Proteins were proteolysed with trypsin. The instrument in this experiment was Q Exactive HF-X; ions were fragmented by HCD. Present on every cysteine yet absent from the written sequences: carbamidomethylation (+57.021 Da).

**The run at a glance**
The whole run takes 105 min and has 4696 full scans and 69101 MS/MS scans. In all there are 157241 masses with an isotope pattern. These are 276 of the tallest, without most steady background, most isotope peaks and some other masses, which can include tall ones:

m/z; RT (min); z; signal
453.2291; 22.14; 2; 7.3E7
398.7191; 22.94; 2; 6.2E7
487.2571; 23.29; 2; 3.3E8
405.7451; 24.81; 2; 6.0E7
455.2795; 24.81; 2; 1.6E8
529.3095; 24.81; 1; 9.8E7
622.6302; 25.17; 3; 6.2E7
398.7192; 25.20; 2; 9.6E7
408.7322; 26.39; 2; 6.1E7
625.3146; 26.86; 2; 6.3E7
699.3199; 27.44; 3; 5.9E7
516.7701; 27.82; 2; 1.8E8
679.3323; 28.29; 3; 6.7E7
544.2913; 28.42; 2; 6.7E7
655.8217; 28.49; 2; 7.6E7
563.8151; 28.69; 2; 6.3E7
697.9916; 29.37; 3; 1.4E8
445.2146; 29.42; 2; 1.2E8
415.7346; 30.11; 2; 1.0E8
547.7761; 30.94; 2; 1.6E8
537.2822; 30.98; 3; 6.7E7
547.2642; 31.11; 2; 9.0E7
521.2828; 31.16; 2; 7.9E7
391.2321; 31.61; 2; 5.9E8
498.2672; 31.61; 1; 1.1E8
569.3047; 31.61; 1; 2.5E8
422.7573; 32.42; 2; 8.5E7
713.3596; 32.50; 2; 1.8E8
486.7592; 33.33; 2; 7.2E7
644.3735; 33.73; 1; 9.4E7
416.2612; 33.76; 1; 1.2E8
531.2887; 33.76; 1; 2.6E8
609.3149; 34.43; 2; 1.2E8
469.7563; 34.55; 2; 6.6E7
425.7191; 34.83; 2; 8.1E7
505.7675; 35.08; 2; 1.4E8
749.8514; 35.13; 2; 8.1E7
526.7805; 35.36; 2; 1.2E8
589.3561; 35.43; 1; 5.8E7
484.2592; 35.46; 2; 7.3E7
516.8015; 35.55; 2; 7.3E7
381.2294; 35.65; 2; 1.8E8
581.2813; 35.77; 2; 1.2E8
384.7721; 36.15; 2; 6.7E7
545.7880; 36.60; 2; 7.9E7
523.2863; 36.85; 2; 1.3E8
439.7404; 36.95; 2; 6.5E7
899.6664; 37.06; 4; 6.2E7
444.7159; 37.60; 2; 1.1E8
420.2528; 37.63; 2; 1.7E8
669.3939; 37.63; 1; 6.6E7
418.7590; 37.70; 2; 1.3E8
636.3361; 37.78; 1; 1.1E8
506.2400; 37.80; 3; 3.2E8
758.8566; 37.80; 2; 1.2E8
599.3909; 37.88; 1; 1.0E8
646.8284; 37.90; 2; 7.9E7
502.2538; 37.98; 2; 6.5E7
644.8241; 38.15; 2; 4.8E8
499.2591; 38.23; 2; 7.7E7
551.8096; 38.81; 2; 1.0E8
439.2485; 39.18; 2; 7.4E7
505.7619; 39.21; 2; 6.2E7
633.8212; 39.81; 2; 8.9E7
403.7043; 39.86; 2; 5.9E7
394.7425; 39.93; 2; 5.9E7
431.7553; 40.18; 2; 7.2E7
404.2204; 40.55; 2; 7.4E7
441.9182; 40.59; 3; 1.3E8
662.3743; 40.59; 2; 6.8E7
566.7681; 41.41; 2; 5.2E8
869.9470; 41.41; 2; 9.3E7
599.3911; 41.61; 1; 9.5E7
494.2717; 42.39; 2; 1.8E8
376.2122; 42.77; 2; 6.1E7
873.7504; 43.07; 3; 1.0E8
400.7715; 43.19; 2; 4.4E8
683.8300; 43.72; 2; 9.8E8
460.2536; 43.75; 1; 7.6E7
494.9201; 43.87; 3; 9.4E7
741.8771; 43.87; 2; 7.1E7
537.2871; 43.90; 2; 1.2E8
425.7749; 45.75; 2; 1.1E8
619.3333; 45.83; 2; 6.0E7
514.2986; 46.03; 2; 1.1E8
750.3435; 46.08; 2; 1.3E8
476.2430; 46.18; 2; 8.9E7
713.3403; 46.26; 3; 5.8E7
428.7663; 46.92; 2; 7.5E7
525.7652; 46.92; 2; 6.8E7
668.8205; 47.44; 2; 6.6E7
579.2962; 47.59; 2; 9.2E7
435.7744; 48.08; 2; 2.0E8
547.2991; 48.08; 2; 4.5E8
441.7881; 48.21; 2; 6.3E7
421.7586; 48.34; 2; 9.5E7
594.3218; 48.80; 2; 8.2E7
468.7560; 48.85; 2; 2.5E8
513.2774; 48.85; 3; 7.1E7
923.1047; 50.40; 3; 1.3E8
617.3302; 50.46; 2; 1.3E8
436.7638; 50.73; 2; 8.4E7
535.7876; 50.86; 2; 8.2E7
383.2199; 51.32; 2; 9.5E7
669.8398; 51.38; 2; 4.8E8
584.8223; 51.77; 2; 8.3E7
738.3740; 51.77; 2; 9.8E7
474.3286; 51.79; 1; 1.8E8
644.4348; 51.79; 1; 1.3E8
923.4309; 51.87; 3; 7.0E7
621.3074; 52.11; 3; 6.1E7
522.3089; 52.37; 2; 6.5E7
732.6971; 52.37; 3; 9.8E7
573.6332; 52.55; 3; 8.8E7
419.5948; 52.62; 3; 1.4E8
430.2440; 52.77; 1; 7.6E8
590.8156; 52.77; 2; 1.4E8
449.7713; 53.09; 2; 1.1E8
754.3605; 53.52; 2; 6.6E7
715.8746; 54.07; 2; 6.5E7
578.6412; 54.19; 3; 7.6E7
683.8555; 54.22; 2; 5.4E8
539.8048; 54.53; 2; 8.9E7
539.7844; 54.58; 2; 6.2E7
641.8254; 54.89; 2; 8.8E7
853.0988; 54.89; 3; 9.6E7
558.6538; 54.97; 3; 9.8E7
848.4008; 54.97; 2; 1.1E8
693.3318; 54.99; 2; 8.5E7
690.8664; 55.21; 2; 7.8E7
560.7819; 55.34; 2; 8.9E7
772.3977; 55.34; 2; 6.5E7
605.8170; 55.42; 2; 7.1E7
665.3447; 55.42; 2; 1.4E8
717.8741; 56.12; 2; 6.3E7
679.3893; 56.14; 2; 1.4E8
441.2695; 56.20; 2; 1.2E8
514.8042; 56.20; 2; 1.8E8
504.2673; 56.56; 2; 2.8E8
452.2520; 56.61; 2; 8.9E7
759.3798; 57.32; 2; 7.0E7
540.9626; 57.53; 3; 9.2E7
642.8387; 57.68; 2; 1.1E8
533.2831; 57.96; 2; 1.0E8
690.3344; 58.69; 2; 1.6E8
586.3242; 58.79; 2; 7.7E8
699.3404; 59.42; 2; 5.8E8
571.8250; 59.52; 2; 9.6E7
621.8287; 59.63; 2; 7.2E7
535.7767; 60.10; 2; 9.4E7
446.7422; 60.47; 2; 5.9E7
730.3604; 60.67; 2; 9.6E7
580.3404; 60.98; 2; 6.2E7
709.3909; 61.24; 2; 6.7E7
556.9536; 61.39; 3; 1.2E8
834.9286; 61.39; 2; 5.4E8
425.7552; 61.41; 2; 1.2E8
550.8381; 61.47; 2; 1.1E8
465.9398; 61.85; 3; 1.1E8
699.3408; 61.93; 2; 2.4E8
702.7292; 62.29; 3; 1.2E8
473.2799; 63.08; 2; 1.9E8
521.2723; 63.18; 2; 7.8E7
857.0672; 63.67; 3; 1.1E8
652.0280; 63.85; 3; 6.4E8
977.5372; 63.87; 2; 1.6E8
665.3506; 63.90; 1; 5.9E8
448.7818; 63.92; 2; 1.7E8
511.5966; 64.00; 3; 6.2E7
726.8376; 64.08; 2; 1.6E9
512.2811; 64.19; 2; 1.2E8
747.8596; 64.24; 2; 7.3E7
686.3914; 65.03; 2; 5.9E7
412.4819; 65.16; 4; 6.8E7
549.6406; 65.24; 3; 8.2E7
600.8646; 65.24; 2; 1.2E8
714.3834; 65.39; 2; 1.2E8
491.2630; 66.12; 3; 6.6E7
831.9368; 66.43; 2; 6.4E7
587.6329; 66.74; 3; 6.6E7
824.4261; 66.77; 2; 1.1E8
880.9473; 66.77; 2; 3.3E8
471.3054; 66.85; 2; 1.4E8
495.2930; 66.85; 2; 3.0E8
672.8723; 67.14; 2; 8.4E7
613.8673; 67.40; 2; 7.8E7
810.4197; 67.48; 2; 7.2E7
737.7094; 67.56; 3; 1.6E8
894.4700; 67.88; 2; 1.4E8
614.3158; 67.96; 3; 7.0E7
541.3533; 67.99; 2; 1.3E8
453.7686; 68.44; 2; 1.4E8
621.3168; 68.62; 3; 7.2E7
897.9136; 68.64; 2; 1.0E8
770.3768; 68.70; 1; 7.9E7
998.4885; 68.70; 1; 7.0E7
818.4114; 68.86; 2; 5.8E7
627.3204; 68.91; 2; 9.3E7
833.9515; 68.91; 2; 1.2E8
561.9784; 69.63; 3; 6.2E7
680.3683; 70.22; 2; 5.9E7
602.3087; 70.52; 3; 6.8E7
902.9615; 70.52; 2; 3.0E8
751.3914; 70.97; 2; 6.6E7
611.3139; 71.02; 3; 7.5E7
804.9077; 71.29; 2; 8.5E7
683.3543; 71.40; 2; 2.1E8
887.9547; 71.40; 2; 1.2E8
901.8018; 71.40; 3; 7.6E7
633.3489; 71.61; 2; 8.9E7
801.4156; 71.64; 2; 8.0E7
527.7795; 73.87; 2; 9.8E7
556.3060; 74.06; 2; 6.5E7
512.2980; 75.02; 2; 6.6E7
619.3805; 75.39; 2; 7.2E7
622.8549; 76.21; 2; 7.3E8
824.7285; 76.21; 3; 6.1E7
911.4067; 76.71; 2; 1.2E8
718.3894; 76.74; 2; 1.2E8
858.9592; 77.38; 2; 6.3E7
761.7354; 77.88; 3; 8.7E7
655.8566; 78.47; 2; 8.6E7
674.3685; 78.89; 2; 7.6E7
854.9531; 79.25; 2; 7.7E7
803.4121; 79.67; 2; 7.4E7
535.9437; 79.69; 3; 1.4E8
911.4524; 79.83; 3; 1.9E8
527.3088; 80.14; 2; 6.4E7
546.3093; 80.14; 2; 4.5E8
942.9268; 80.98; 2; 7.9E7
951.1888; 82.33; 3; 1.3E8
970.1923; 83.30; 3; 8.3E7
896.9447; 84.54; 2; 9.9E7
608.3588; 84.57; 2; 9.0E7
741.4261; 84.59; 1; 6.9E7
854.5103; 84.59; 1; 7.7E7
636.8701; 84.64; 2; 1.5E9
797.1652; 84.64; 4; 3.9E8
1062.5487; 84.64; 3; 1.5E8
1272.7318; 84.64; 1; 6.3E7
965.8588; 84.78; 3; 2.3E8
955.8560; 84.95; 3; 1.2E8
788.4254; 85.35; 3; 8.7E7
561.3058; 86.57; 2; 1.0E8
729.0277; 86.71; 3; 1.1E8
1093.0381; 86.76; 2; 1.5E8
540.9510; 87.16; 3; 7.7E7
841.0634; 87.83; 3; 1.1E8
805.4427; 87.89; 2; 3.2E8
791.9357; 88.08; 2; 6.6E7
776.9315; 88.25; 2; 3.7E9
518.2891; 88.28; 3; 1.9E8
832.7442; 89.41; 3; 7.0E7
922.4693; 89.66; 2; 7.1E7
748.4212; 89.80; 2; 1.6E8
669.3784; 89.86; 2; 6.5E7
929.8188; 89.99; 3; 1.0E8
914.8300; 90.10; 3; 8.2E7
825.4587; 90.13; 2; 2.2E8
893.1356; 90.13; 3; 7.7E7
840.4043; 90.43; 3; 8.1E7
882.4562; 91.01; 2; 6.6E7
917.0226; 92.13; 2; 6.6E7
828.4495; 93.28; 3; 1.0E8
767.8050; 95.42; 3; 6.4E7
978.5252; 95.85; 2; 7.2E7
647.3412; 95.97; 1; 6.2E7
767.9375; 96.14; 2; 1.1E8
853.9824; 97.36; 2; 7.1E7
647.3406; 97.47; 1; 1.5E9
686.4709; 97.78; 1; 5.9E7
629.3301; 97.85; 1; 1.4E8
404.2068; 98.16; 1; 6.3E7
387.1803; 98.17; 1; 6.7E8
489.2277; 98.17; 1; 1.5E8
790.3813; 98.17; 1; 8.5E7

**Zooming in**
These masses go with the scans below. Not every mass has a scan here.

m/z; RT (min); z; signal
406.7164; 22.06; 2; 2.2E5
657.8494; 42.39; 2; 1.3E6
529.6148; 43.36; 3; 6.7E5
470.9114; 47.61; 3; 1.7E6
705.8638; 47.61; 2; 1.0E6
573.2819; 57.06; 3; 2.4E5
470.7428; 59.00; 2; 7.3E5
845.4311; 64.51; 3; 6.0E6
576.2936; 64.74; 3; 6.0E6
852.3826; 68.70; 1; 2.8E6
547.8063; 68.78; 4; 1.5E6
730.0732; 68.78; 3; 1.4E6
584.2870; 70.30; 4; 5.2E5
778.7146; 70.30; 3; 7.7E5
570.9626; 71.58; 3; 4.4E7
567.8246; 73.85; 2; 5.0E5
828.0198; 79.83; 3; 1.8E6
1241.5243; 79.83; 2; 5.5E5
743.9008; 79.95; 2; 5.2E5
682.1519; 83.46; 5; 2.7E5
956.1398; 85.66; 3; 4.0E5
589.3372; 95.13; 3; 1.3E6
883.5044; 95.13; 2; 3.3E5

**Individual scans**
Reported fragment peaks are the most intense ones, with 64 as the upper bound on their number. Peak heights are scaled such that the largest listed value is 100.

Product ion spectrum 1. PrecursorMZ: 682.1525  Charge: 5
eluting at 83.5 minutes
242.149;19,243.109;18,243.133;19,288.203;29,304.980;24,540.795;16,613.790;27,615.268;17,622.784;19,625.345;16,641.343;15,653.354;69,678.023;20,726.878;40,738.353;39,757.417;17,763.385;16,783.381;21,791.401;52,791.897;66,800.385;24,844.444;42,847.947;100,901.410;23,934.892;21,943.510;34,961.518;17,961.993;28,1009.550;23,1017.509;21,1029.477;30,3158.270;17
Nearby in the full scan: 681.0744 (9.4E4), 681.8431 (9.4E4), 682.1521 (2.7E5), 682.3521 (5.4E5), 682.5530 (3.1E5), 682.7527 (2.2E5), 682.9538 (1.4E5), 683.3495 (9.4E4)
Fragment annotation: nothing assigned
Candidates, best first: none found

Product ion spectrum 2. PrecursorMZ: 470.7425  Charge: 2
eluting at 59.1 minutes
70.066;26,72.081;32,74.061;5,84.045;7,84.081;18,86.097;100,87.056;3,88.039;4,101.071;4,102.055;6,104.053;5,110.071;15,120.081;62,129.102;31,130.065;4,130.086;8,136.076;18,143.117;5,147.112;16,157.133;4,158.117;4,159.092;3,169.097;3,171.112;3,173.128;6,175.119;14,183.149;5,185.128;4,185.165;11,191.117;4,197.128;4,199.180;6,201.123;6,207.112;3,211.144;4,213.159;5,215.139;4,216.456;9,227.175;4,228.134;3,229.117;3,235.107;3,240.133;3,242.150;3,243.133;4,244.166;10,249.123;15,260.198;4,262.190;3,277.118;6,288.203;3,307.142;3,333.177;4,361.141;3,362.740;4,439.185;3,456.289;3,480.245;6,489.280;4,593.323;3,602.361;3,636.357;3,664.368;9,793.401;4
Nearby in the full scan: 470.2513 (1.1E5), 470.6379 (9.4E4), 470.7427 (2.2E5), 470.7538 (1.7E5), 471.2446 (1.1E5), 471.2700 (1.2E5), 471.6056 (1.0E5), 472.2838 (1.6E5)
Fragment annotation: y1 (147.112); y3 (333.177); y4 (480.245); y5 (593.323); y6 (664.368); y7 (793.401); b2 (277.118); y1-H2O (129.102); y1-NH3 (130.086); a2 (249.123); immonium E-H2O (84.045); immonium K-NH3 (84.081); immonium L/I (86.097); immonium E (102.055); immonium F (120.081)
Candidates, best first:
- FEALFGEK (near certain, 99%)

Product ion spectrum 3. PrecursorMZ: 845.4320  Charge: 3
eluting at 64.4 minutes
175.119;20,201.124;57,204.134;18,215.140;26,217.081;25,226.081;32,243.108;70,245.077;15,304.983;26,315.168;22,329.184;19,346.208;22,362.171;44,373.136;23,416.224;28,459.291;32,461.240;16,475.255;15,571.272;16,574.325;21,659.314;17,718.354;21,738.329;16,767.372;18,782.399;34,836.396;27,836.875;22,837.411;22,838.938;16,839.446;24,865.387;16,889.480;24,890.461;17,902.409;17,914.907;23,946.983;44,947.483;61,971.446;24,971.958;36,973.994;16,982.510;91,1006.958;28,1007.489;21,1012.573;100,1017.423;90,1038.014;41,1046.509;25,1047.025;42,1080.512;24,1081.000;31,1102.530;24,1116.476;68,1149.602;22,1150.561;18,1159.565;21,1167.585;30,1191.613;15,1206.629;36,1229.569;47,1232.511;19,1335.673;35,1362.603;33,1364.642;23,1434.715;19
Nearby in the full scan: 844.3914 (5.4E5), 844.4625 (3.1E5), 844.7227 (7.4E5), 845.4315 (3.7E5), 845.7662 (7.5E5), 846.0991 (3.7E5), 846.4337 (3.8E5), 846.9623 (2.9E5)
Fragment annotation: y3 (346.208); y4 (459.291); y9 (1012.573); y11 (1206.629); y12 (1335.673); y14 2+ (782.399); y15 2+ (838.938); y16 2+ (889.480); y17 2+ (946.983); y18 2+ (982.510); y21 2+ (1167.585); b2 (201.124); b3 (315.168); y3-NH3 (329.184); y18-NH3 2+ (973.994); y19-NH3 2+ (1038.014); b21-NH3 2+ (1150.561); y15 2+ M+1 (839.446); y17 2+ M+1 (947.483)
Candidates, best first:
- SINQQADTLEVEGHPDIEVIQAK (near certain, 99%)

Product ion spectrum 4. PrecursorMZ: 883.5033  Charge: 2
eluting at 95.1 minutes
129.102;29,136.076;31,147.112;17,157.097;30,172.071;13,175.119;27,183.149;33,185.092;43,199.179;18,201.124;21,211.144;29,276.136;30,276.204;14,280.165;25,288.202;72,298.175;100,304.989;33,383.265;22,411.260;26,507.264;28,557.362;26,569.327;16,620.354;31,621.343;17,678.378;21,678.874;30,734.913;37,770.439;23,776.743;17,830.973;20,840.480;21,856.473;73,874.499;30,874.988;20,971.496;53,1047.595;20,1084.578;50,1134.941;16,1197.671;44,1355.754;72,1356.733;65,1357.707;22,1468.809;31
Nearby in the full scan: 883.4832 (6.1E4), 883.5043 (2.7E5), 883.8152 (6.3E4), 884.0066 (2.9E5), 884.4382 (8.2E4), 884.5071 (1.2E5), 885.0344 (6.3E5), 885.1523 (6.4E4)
Fragment annotation: y1 (175.119); y4 (507.264); y5 (620.354); y7 (856.473); y8 (971.496); y9 (1084.578); y10 (1197.671); y12 (1355.754); y12 2+ (678.378); y13 (1468.809); y13 2+ (734.913); b2 (185.092); b3 (298.175); b4 (411.260); b6 (569.327); b10 (1047.595); y15-H2O 2+ (830.973); b3-H2O (280.165); a2 (157.097); a4 (383.265); precursor-H2O 2+ (874.499); precursor-NH3 2+ (874.988); int PL-CO (183.149); int PL (211.144); y12 2+ M+1 (678.874)
Candidates, best first:
- SPLLGTLLDHVLFNAR (near certain, 99%)

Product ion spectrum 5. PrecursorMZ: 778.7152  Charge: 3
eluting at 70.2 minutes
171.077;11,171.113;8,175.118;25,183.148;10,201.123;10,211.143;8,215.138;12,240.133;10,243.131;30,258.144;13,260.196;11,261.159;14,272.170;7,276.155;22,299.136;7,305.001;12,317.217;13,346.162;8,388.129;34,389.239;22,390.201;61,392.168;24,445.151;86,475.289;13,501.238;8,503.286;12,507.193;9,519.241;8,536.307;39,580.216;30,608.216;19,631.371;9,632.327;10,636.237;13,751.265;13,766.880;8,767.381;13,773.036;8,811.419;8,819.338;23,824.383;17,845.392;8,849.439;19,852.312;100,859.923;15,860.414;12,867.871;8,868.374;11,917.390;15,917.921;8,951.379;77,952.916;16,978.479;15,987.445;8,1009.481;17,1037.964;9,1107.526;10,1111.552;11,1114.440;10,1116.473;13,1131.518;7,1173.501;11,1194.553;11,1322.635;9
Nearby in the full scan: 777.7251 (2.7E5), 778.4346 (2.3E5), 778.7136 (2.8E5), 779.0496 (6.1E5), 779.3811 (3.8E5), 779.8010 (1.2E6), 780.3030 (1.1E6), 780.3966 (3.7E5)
Fragment annotation: y2 (260.196); y3 (317.217); b6 (824.383); b7 (987.445); b8 (1116.473); b9 (1173.501); b13 2+ (819.338); b14 2+ (867.871); b15 2+ (917.390); b16 2+ (952.916); b17 2+ (1009.481); b18 2+ (1037.964); precursor-NH3 3+ (773.036); b14 2+ M+1 (868.374)
Candidates, best first:
- YRMEMLYEGPHDDPVALGIK (very likely, 90%)

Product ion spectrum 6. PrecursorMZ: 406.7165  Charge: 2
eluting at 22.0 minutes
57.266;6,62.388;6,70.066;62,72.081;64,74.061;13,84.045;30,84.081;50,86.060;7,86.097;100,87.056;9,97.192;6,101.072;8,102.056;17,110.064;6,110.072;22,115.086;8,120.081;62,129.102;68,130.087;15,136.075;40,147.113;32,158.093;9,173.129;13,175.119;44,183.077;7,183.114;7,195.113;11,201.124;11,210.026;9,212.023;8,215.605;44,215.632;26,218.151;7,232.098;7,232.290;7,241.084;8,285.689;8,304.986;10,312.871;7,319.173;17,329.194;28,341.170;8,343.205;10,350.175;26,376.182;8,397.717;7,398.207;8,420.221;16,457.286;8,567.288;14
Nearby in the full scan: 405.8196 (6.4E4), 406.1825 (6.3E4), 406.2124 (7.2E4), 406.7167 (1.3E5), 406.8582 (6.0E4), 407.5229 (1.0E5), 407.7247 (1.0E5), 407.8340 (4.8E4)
Fragment annotation: nothing assigned
Candidates, best first: none found

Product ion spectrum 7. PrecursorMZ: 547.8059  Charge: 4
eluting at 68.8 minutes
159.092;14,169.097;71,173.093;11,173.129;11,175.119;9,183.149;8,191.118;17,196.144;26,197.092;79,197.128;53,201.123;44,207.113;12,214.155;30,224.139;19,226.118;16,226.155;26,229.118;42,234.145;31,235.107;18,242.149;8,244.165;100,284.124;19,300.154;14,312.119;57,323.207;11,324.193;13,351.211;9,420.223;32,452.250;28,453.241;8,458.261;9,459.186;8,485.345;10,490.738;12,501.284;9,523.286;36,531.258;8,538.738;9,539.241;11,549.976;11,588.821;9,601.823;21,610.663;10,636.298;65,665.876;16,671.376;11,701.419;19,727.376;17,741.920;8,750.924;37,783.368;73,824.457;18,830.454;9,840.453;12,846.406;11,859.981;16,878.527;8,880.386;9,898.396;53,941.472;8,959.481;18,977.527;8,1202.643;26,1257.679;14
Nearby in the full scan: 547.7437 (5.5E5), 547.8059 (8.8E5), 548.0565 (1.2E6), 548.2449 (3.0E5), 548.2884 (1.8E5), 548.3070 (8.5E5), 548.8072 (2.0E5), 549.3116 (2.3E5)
Fragment annotation: y2 (244.165); y4 (485.345); y6 (701.419); y6 2+ (351.211); y7 (830.454); y8 (977.527); y10 (1202.643); y10 2+ (601.823); y11 2+ (665.876); y13 2+ (750.924); y14 2+ (824.457); y14 3+ (549.976); y15 2+ (859.981); b2 (242.149); y2-H2O (226.155); y13-H2O 2+ (741.920); b2-H2O (224.139); b3-H2O (323.207); b3-NH3 (324.193); b4-H2O (452.250); b4-NH3 (453.241); b5-H2O (523.286); b7-H2O (727.376); b8-H2O (840.453); a2 (214.155); int VEA (300.154); int TDKI (458.261); int KPQF (501.284)
Candidates, best first:
- QIVEAFGIKPQFETDKIPK (near certain, 99%)

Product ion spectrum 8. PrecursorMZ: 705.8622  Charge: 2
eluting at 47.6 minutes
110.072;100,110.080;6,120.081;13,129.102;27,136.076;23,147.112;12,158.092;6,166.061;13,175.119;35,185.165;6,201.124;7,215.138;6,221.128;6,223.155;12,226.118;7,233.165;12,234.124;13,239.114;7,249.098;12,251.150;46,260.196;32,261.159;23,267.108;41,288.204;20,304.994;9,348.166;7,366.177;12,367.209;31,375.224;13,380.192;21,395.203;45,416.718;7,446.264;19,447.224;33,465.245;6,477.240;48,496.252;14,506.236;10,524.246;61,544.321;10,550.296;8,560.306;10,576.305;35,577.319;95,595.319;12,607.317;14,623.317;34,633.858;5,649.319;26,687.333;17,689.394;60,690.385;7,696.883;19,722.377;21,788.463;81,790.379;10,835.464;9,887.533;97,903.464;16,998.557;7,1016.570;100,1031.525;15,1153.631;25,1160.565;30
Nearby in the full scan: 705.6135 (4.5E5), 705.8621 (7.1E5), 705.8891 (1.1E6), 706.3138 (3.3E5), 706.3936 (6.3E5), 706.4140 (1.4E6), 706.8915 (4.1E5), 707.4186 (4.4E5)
Fragment annotation: y1 (175.119); y4 (544.321); y6 (790.379); y7 (903.464); y8 (1031.525); y9 (1160.565); y10 2+ (649.319); b2 (251.150); b3 (380.192); y1-NH3 (158.092); a2 (223.155); immonium H (110.072)
Candidates, best first:
- LHEQLMDLQQR (near certain, 99%)

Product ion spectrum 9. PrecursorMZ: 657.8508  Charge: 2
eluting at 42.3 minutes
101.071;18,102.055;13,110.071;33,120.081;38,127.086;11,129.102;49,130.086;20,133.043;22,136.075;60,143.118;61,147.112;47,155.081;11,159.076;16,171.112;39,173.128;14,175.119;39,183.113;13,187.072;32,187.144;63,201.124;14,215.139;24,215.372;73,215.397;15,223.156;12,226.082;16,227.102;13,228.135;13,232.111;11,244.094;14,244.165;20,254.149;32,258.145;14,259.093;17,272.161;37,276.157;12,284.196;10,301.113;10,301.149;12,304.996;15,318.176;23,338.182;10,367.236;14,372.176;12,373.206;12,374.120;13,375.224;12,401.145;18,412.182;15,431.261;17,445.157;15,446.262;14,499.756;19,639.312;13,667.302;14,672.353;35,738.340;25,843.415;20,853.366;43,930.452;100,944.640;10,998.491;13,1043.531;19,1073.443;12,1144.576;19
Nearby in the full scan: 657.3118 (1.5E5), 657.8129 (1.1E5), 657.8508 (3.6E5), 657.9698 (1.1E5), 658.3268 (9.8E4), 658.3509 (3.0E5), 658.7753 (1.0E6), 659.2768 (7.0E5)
Fragment annotation: y1 (147.112); y2 (276.157); y3 (375.224); y4 (446.262); y6 (672.353); y8 (843.415); y9 (930.452); y10 (1043.531); y11 (1144.576); b2 (171.112); b3 (272.161); y1-H2O (129.102); y1-NH3 (130.086); y2-H2O (258.145); b3-H2O (254.149); b4-H2O (367.236); a2 (143.118); a3 (244.165); int NPEA (412.182); immonium E (102.055)
Candidates, best first:
- AVTISGNPEAVEK (near certain, 99%)
Probable second peptide in the scan: ENGYDASEFER, charge 2, m/z 658.77; its peaks: y1 (175.119); b2 (244.094); b3 (301.113); y5 (667.302); y6 (738.340); y7 (853.366); y9 (1073.443)

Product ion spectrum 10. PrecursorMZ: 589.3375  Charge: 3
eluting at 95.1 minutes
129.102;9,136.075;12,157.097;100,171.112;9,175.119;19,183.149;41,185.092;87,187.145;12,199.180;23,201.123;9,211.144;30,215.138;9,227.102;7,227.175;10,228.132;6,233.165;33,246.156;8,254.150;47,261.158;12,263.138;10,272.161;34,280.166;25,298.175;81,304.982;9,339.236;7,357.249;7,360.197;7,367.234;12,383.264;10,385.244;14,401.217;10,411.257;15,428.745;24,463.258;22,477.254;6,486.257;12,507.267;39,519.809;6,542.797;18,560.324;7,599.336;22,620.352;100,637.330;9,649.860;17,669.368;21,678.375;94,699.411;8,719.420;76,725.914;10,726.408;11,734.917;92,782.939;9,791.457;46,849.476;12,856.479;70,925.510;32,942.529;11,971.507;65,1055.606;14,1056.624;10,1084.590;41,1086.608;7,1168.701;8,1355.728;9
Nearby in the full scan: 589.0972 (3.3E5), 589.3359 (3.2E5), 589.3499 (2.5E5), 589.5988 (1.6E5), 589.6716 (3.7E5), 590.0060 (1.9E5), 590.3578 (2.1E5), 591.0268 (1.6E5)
Same neutral mass as scan 4, in a different charge state and at about the same time. Recurring here: scan 4's y4, y5, y7, y8, y9, y12, y12 2+ and y13 2+.
Fragment annotation: y1 (175.119); y2 (246.156); y3 (360.197); y4 (507.267); y5 (620.352); y6 (719.420); y7 (856.479); y7 2+ (428.745); y8 (971.507); y8 2+ (486.257); y9 (1084.590); y9 2+ (542.797); y10 2+ (599.336); y11 2+ (649.860); y12 (1355.728); y12 2+ (678.375); y13 2+ (734.917); y14 2+ (791.457); y15 3+ (560.324); b2 (185.092); b3 (298.175); b4 (411.257); y8-H2O 2+ (477.254); y12-H2O 2+ (669.368); y13-H2O 2+ (725.914); y13-NH3 2+ (726.408); y14-NH3 2+ (782.939); b3-H2O (280.166); a2 (157.097); a4 (383.264); int LG (171.112); int PL-CO (183.149); int TL-CO (187.145); int LL-CO (199.180); int PL (211.144); int TL (215.138); int LL (227.175); int LF-CO (233.165); int LGT-H2O (254.150); int LF (261.158); int LGT (272.161); int LLGT (385.244)
Candidates, best first:
- SPLLGTLLDHVLFNAR (near certain, 99%)

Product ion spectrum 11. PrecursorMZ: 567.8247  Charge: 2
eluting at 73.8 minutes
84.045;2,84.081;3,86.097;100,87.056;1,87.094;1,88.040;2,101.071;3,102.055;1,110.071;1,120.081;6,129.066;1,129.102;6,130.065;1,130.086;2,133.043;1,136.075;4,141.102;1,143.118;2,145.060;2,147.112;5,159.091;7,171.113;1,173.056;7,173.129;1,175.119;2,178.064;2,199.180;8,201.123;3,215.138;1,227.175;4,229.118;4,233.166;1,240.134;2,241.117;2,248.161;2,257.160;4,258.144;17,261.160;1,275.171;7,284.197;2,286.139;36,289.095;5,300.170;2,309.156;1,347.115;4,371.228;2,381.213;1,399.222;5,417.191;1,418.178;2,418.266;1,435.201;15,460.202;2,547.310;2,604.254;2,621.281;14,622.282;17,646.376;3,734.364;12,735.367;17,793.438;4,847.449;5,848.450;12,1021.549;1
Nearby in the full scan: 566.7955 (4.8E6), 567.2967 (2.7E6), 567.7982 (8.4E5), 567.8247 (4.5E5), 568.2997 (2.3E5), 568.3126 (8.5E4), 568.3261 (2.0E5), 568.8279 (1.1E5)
Fragment annotation: y1 (147.112); y2 (248.161); y4 (418.266); y5 (547.310); y6 (646.376); y7 (793.438); y9 (1021.549); b2 (229.118); y1-H2O (129.102); y1-NH3 (130.086); a2 (201.123); immonium E-H2O (84.045); immonium K-NH3 (84.081); immonium L/I (86.097); immonium D (88.040); immonium E (102.055); immonium F (120.081)
Candidates, best first:
- LDLFVEGITK (near certain, 99%)
Probable second peptide in the scan: DGLLLWCQK, charge 2, m/z 566.80; its peaks: b2 (173.056); y2 (275.171); b3 (286.139); b4 (399.222); y3 (435.201); y4 (621.281); y5 (734.364); y6 (847.449)

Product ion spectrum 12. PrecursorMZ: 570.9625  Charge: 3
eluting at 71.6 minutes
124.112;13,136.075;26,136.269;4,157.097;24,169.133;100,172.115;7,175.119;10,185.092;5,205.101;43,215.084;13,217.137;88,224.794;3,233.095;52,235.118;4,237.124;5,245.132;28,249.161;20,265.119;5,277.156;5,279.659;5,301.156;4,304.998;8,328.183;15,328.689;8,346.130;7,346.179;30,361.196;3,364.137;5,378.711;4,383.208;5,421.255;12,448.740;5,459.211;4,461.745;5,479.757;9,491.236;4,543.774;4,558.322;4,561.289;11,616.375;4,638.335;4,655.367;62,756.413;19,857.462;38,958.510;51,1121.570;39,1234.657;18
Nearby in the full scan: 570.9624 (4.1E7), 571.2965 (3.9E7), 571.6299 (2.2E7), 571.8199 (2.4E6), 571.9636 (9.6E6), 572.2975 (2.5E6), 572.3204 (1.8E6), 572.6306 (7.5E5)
Fragment annotation: nothing assigned
Candidates, best first: unknown

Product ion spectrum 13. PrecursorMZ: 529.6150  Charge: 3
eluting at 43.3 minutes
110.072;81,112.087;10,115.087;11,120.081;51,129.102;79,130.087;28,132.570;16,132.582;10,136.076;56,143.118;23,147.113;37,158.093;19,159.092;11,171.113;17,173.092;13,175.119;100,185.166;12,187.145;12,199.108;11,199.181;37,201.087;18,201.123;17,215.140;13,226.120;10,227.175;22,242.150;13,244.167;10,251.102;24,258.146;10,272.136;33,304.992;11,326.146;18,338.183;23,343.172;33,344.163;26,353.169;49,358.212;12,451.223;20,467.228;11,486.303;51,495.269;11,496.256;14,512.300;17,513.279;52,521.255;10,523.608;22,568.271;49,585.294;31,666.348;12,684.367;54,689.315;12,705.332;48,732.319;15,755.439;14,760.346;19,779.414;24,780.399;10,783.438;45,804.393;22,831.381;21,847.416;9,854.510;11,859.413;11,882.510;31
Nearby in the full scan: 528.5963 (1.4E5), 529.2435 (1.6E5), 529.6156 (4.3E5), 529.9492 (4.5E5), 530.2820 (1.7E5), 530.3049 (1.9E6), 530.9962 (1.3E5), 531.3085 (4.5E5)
Fragment annotation: y1 (175.119); y2 (338.183); y3 (467.228); y4 (568.271); y5 (705.332); y5 2+ (353.169); y6 (804.393); b5 (585.294); b6 (684.367); b7 (783.438); b8 (882.510); y1-NH3 (158.093); y5-H2O 2+ (344.163); a7 (755.439); a8 (854.510); precursor-H2O 3+ (523.608); immonium H (110.072); immonium R-NH3 (112.087); immonium Y (136.076)
Candidates, best first:
- GRIEEVVVHTEYR (near certain, 98%)

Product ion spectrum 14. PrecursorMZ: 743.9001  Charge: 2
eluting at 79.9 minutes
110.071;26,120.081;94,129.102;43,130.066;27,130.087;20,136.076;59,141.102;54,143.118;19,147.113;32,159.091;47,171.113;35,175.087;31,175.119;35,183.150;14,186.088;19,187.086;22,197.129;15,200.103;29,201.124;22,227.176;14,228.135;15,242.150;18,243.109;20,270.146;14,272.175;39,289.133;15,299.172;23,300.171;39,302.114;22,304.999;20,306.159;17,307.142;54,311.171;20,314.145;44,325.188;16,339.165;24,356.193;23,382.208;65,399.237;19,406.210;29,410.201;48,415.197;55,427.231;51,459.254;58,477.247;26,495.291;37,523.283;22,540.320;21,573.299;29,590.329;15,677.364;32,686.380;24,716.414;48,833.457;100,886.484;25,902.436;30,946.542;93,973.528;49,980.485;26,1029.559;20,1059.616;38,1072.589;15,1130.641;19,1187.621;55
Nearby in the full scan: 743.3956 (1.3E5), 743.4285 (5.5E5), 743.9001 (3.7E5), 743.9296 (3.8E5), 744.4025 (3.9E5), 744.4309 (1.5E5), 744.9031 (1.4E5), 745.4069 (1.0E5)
Fragment annotation: y1 (147.113); y4 (459.254); y5 (573.299); y6 (686.380); y8 (886.484); y9 (973.528); y10 (1072.589); y11 (1187.621); b2 (300.171); b3 (415.197); y1-H2O (129.102); y1-NH3 (130.087); a2 (272.175); int INP (325.188); immonium W (159.091)
Candidates, best first:
- IWDVSSLINPSQK (near certain, 99%)
Probable second peptide in the scan: LGANAILGVSLAVCK, charge 2, m/z 743.43; its peaks: b2 (171.113); b3 (242.150); y2 (307.142); b4 (356.193); y3 (406.210); b5 (427.231); y4 (477.247); y5 (590.329); y6 (677.364); y8 (833.457); y10 (1059.616)

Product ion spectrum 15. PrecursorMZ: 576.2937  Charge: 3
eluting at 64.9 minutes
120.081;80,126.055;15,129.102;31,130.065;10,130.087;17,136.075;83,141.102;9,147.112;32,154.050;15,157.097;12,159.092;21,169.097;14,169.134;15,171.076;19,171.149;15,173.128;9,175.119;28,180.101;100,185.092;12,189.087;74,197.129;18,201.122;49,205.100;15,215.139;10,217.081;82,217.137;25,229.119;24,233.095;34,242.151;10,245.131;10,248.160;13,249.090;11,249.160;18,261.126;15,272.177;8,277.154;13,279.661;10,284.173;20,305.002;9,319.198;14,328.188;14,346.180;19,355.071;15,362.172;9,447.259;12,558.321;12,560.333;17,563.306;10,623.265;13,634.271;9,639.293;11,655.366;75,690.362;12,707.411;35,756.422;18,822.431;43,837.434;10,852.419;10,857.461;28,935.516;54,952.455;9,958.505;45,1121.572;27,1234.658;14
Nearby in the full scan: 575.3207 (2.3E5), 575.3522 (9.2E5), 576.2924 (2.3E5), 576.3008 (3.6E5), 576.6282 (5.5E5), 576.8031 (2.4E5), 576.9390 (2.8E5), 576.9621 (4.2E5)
Fragment annotation: nothing assigned
Candidates, best first: no reliable match

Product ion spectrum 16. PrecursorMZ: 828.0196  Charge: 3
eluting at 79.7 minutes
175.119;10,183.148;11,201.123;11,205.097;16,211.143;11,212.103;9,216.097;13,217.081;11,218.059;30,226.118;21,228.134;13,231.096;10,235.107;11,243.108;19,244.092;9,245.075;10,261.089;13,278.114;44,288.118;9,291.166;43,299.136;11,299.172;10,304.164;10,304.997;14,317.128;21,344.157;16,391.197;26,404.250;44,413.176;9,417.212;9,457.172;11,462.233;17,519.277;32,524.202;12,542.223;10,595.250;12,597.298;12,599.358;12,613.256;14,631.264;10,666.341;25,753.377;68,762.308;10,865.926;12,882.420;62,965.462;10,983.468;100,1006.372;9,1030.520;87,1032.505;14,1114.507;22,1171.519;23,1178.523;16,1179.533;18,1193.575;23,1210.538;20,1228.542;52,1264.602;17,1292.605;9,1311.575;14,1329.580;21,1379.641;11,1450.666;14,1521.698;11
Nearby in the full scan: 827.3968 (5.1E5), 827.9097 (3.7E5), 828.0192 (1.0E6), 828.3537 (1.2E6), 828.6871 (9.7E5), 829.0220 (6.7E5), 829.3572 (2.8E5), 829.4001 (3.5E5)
Fragment annotation: y3 (291.166); y4 (404.250); y5 (519.277); y6 (666.341); y7 (753.377); y8 (882.420); y9 (983.468); y10 (1114.507); y11 (1171.519); y12 (1228.542); b3 (243.108); b4 (344.157); b7 (631.264); b8 (762.308); b10 (1006.372); y9-H2O (965.462); y12-H2O (1210.538); y13-H2O (1311.575); b5-H2O (413.176); b6-H2O (542.223); b7-H2O (613.256); int TGG (216.097); int SE (217.081); int TE (231.096); int SF (235.107); int ED (245.075); int ME (261.089); int SEA (288.118)
Candidates, best first:
- GGQTSEAMEDFTGGMTESFDLGSK (near certain, 99%)

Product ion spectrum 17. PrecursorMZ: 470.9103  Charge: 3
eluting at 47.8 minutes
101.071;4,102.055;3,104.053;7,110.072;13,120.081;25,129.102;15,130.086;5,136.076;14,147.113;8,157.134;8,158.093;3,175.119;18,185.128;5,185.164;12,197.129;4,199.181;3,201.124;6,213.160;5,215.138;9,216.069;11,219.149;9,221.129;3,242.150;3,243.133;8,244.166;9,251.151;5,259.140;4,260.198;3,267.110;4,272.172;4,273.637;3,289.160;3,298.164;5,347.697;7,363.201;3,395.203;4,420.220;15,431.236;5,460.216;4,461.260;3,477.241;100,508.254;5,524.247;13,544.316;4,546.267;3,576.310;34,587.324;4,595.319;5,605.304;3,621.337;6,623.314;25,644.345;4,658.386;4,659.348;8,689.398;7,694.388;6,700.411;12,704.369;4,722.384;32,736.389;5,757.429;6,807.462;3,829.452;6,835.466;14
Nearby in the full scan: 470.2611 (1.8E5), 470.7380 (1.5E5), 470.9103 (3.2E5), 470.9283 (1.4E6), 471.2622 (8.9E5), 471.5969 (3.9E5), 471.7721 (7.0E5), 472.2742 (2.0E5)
Same neutral mass as scan 8, at another charge and at about the same time. Shared peaks include scan 8's b2, y1 and y4.
Fragment annotation: y1 (175.119); y3 (431.236); y4 (544.316); y5 (659.348); b2 (251.151); b4 (508.254); b5 (621.337); y1-NH3 (158.093); b9-NH3 2+ (546.267); immonium Q (101.071); immonium E (102.055); immonium M (104.053); immonium H (110.072)
Candidates, best first:
- LHEQLMDLQQR (very likely, 90%)

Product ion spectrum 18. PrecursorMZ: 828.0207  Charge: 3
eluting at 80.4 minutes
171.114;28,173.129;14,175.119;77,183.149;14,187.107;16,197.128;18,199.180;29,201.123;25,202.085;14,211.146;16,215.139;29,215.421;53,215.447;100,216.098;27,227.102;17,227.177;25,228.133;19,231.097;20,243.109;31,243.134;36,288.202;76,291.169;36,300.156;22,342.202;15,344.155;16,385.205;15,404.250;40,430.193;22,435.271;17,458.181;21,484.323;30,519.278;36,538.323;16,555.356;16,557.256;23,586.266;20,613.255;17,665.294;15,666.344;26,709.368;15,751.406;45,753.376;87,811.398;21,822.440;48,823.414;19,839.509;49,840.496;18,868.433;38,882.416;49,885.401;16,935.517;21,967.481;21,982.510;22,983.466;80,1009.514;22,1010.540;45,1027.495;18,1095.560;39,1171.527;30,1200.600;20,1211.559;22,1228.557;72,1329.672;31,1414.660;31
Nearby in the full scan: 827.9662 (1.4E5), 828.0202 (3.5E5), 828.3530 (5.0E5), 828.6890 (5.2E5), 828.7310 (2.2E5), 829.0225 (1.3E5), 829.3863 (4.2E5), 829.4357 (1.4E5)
The same precursor as scan 16. Recurring here: scan 16's y4, y5, y6, y7, y8, y9, y11 and y12.
Fragment annotation: y3 (291.169); y4 (404.250); y5 (519.278); y6 (666.344); y7 (753.376); y8 (882.416); y9 (983.466); y11 (1171.527); y11 2+ (586.266); y12 (1228.557); y13 2+ (665.294); b3 (243.109); b4 (344.155); b7-H2O (613.255); int TGG (216.098)
Candidates, best first:
- GGQTSEAMEDFTGGMTESFDLGSK (near certain, 99%)

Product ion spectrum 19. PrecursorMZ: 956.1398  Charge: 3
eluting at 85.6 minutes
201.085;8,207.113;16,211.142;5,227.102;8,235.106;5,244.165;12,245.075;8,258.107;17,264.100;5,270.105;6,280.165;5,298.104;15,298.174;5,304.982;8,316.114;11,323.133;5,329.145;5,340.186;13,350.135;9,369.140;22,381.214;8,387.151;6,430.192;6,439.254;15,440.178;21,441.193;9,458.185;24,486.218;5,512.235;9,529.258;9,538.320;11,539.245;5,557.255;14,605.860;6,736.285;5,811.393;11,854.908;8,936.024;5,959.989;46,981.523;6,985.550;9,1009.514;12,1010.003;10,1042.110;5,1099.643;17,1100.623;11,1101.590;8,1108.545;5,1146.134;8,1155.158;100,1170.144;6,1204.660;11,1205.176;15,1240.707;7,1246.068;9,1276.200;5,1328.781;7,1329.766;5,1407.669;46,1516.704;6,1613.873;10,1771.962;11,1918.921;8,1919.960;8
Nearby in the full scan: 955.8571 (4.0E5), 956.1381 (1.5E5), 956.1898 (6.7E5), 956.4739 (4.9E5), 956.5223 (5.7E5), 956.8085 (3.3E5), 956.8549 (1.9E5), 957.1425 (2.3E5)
Fragment annotation: y7 (811.393); y12 (1407.669); y15 2+ (854.908); y17 2+ (959.989); y18 2+ (1009.514); y20 2+ (1101.590); b2 (235.106); b3 (350.135); b7 (736.285); a2 (207.113); int GEA (258.107); int PIS-H2O (280.165); int EGE-H2O (298.104); int PIS (298.174); int EGE (316.114); int EGEA (387.151)
Candidates, best first:
- SFDEGEALVPISTLPHYAQPAFEGYK (very likely, 90%)

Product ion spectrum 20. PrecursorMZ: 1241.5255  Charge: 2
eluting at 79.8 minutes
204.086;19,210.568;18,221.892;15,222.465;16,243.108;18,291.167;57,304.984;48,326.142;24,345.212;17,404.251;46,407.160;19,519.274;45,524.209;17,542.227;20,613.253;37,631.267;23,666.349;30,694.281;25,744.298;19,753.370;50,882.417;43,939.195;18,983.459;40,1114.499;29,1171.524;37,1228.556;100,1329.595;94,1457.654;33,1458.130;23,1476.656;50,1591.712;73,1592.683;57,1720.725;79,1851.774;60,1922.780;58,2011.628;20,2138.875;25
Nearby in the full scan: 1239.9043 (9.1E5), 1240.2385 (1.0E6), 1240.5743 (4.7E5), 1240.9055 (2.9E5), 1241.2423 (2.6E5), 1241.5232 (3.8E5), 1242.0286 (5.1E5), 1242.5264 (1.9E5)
Same neutral mass as scan 16, in a different charge state and at about the same time. The peaks in common include scan 16's y5, y6, y7, y8, y9, y10, y11 and y12.
Fragment annotation: y3 (291.167); y4 (404.251); y5 (519.274); y6 (666.349); y7 (753.370); y8 (882.417); y9 (983.459); y10 (1114.499); y11 (1171.524); y12 (1228.556); y13 (1329.595); y14 (1476.656); y15 (1591.712); y16 (1720.725); y17 (1851.774); y18 (1922.780); y20 (2138.875); b3 (243.108); b7 (631.267); b4-H2O (326.142); b6-H2O (542.227); b7-H2O (613.253); b8-H2O (744.298)
Candidates, best first:
- GGQTSEAMEDFTGGMTESFDLGSK (near certain, 99%)

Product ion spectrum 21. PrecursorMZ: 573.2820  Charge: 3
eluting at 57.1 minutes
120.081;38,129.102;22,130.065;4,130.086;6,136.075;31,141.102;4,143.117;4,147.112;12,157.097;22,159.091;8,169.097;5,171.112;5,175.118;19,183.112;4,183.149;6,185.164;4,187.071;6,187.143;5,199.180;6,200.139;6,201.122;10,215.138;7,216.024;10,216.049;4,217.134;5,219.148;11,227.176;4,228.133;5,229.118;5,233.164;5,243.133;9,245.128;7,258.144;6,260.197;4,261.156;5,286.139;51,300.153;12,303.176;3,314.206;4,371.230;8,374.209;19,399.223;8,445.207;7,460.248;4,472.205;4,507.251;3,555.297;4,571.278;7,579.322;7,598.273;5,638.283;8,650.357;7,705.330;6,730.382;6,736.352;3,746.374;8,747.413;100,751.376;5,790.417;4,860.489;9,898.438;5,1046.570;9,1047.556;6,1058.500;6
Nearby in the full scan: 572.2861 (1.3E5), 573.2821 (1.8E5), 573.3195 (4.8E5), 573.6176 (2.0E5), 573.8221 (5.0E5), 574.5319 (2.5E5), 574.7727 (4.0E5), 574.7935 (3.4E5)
Fragment annotation: y1 (175.118); y3 (472.205); y4 (571.278); y4 2+ (286.139); y8 (1058.500); y9 2+ (598.273); y11 2+ (736.352); a2 (219.148); immonium F (120.081); immonium Y (136.075)
Candidates, best first:
- FVYLHCDLVVCHR (likely, 70%)
- none of these (long shot, 30%)

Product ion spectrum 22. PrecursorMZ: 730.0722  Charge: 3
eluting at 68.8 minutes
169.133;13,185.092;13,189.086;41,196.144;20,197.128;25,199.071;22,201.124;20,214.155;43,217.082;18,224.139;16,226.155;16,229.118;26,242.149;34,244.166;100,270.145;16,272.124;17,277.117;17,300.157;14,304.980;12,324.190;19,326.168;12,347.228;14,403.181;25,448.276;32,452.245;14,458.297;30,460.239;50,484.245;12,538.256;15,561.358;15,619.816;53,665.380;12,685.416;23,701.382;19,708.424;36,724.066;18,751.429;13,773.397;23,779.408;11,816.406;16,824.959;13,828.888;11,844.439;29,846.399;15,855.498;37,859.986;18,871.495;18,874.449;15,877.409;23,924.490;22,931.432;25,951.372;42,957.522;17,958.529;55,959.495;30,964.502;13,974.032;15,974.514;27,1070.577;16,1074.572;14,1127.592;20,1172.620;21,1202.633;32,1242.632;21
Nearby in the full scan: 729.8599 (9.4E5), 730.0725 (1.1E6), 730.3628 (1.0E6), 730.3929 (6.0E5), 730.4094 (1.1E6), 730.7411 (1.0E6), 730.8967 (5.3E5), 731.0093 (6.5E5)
The same neutral mass as scan 7, in a different charge state and at about the same time. Shared peaks include that scan's b2, y2, y10 and y15 2+.
Fragment annotation: y2 (244.166); y10 (1202.633); y15 2+ (859.986); y16 2+ (924.490); y17 2+ (974.032); b2 (242.149); y2-H2O (226.155); b2-H2O (224.139); b3-NH3 (324.190); b4-H2O (452.245); b17-NH3 2+ (964.502); a2 (214.155); precursor-H2O 3+ (724.066); int VEA (300.157)
Candidates, best first:
- QIVEAFGIKPQFETDKIPK (very likely, 90%)

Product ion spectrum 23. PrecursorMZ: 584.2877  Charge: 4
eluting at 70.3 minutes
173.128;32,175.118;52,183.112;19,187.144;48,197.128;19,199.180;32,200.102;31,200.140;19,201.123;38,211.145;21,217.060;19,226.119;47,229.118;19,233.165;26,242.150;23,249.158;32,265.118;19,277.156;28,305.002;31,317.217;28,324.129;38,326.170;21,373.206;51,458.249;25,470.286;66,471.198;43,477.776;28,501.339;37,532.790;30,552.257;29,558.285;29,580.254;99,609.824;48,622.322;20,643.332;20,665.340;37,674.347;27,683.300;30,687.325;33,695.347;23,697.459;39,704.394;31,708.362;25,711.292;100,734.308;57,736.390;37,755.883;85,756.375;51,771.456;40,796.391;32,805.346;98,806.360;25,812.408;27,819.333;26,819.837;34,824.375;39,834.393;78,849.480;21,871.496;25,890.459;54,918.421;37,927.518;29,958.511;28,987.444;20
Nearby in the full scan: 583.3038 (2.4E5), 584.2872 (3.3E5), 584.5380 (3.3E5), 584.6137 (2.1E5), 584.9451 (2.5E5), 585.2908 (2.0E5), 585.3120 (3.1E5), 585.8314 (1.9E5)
Same neutral mass as scan 5, in a different charge state and at about the same time. Recurring here: that scan's b6, b7, b13 2+ and y3.
Fragment annotation: y3 (317.217); y5 (501.339); y7 (697.459); y9 (927.518); y10 2+ (532.790); y12 2+ (609.824); y13 2+ (674.347); y14 2+ (755.883); y15 2+ (812.408); b4 (580.254); b5 (711.292); b6 (824.375); b7 (987.444); b13 2+ (819.333); y13-H2O 2+ (665.340); b6-H2O (806.360); a4 (552.257); a5 (683.300); int ALG (242.150); b13 2+ M+1 (819.837)
Candidates, best first:
- YRMEMLYEGPHDDPVALGIK (near certain, 99%)

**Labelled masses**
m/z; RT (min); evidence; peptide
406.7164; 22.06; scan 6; not assigned
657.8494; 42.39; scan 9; AVTISGNPEAVEK
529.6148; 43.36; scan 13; GRIEEVVVHTEYR
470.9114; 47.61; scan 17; LHEQLMDLQQR
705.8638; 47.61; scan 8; LHEQLMDLQQR
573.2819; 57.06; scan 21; FVYLHCDLVVCHR (uncertain)
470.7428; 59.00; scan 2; FEALFGEK
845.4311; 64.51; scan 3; SINQQADTLEVEGHPDIEVIQAK
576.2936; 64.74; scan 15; not assigned
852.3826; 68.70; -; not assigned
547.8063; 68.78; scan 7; QIVEAFGIKPQFETDKIPK
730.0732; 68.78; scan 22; QIVEAFGIKPQFETDKIPK
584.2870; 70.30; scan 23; YRMEMLYEGPHDDPVALGIK
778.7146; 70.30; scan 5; YRMEMLYEGPHDDPVALGIK
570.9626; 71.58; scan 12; not assigned
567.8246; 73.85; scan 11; LDLFVEGITK
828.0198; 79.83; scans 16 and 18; GGQTSEAMEDFTGGMTESFDLGSK
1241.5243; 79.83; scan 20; GGQTSEAMEDFTGGMTESFDLGSK
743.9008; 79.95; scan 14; IWDVSSLINPSQK
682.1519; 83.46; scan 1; not assigned
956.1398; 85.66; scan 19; SFDEGEALVPISTLPHYAQPAFEGYK
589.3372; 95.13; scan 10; SPLLGTLLDHVLFNAR
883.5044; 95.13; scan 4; SPLLGTLLDHVLFNAR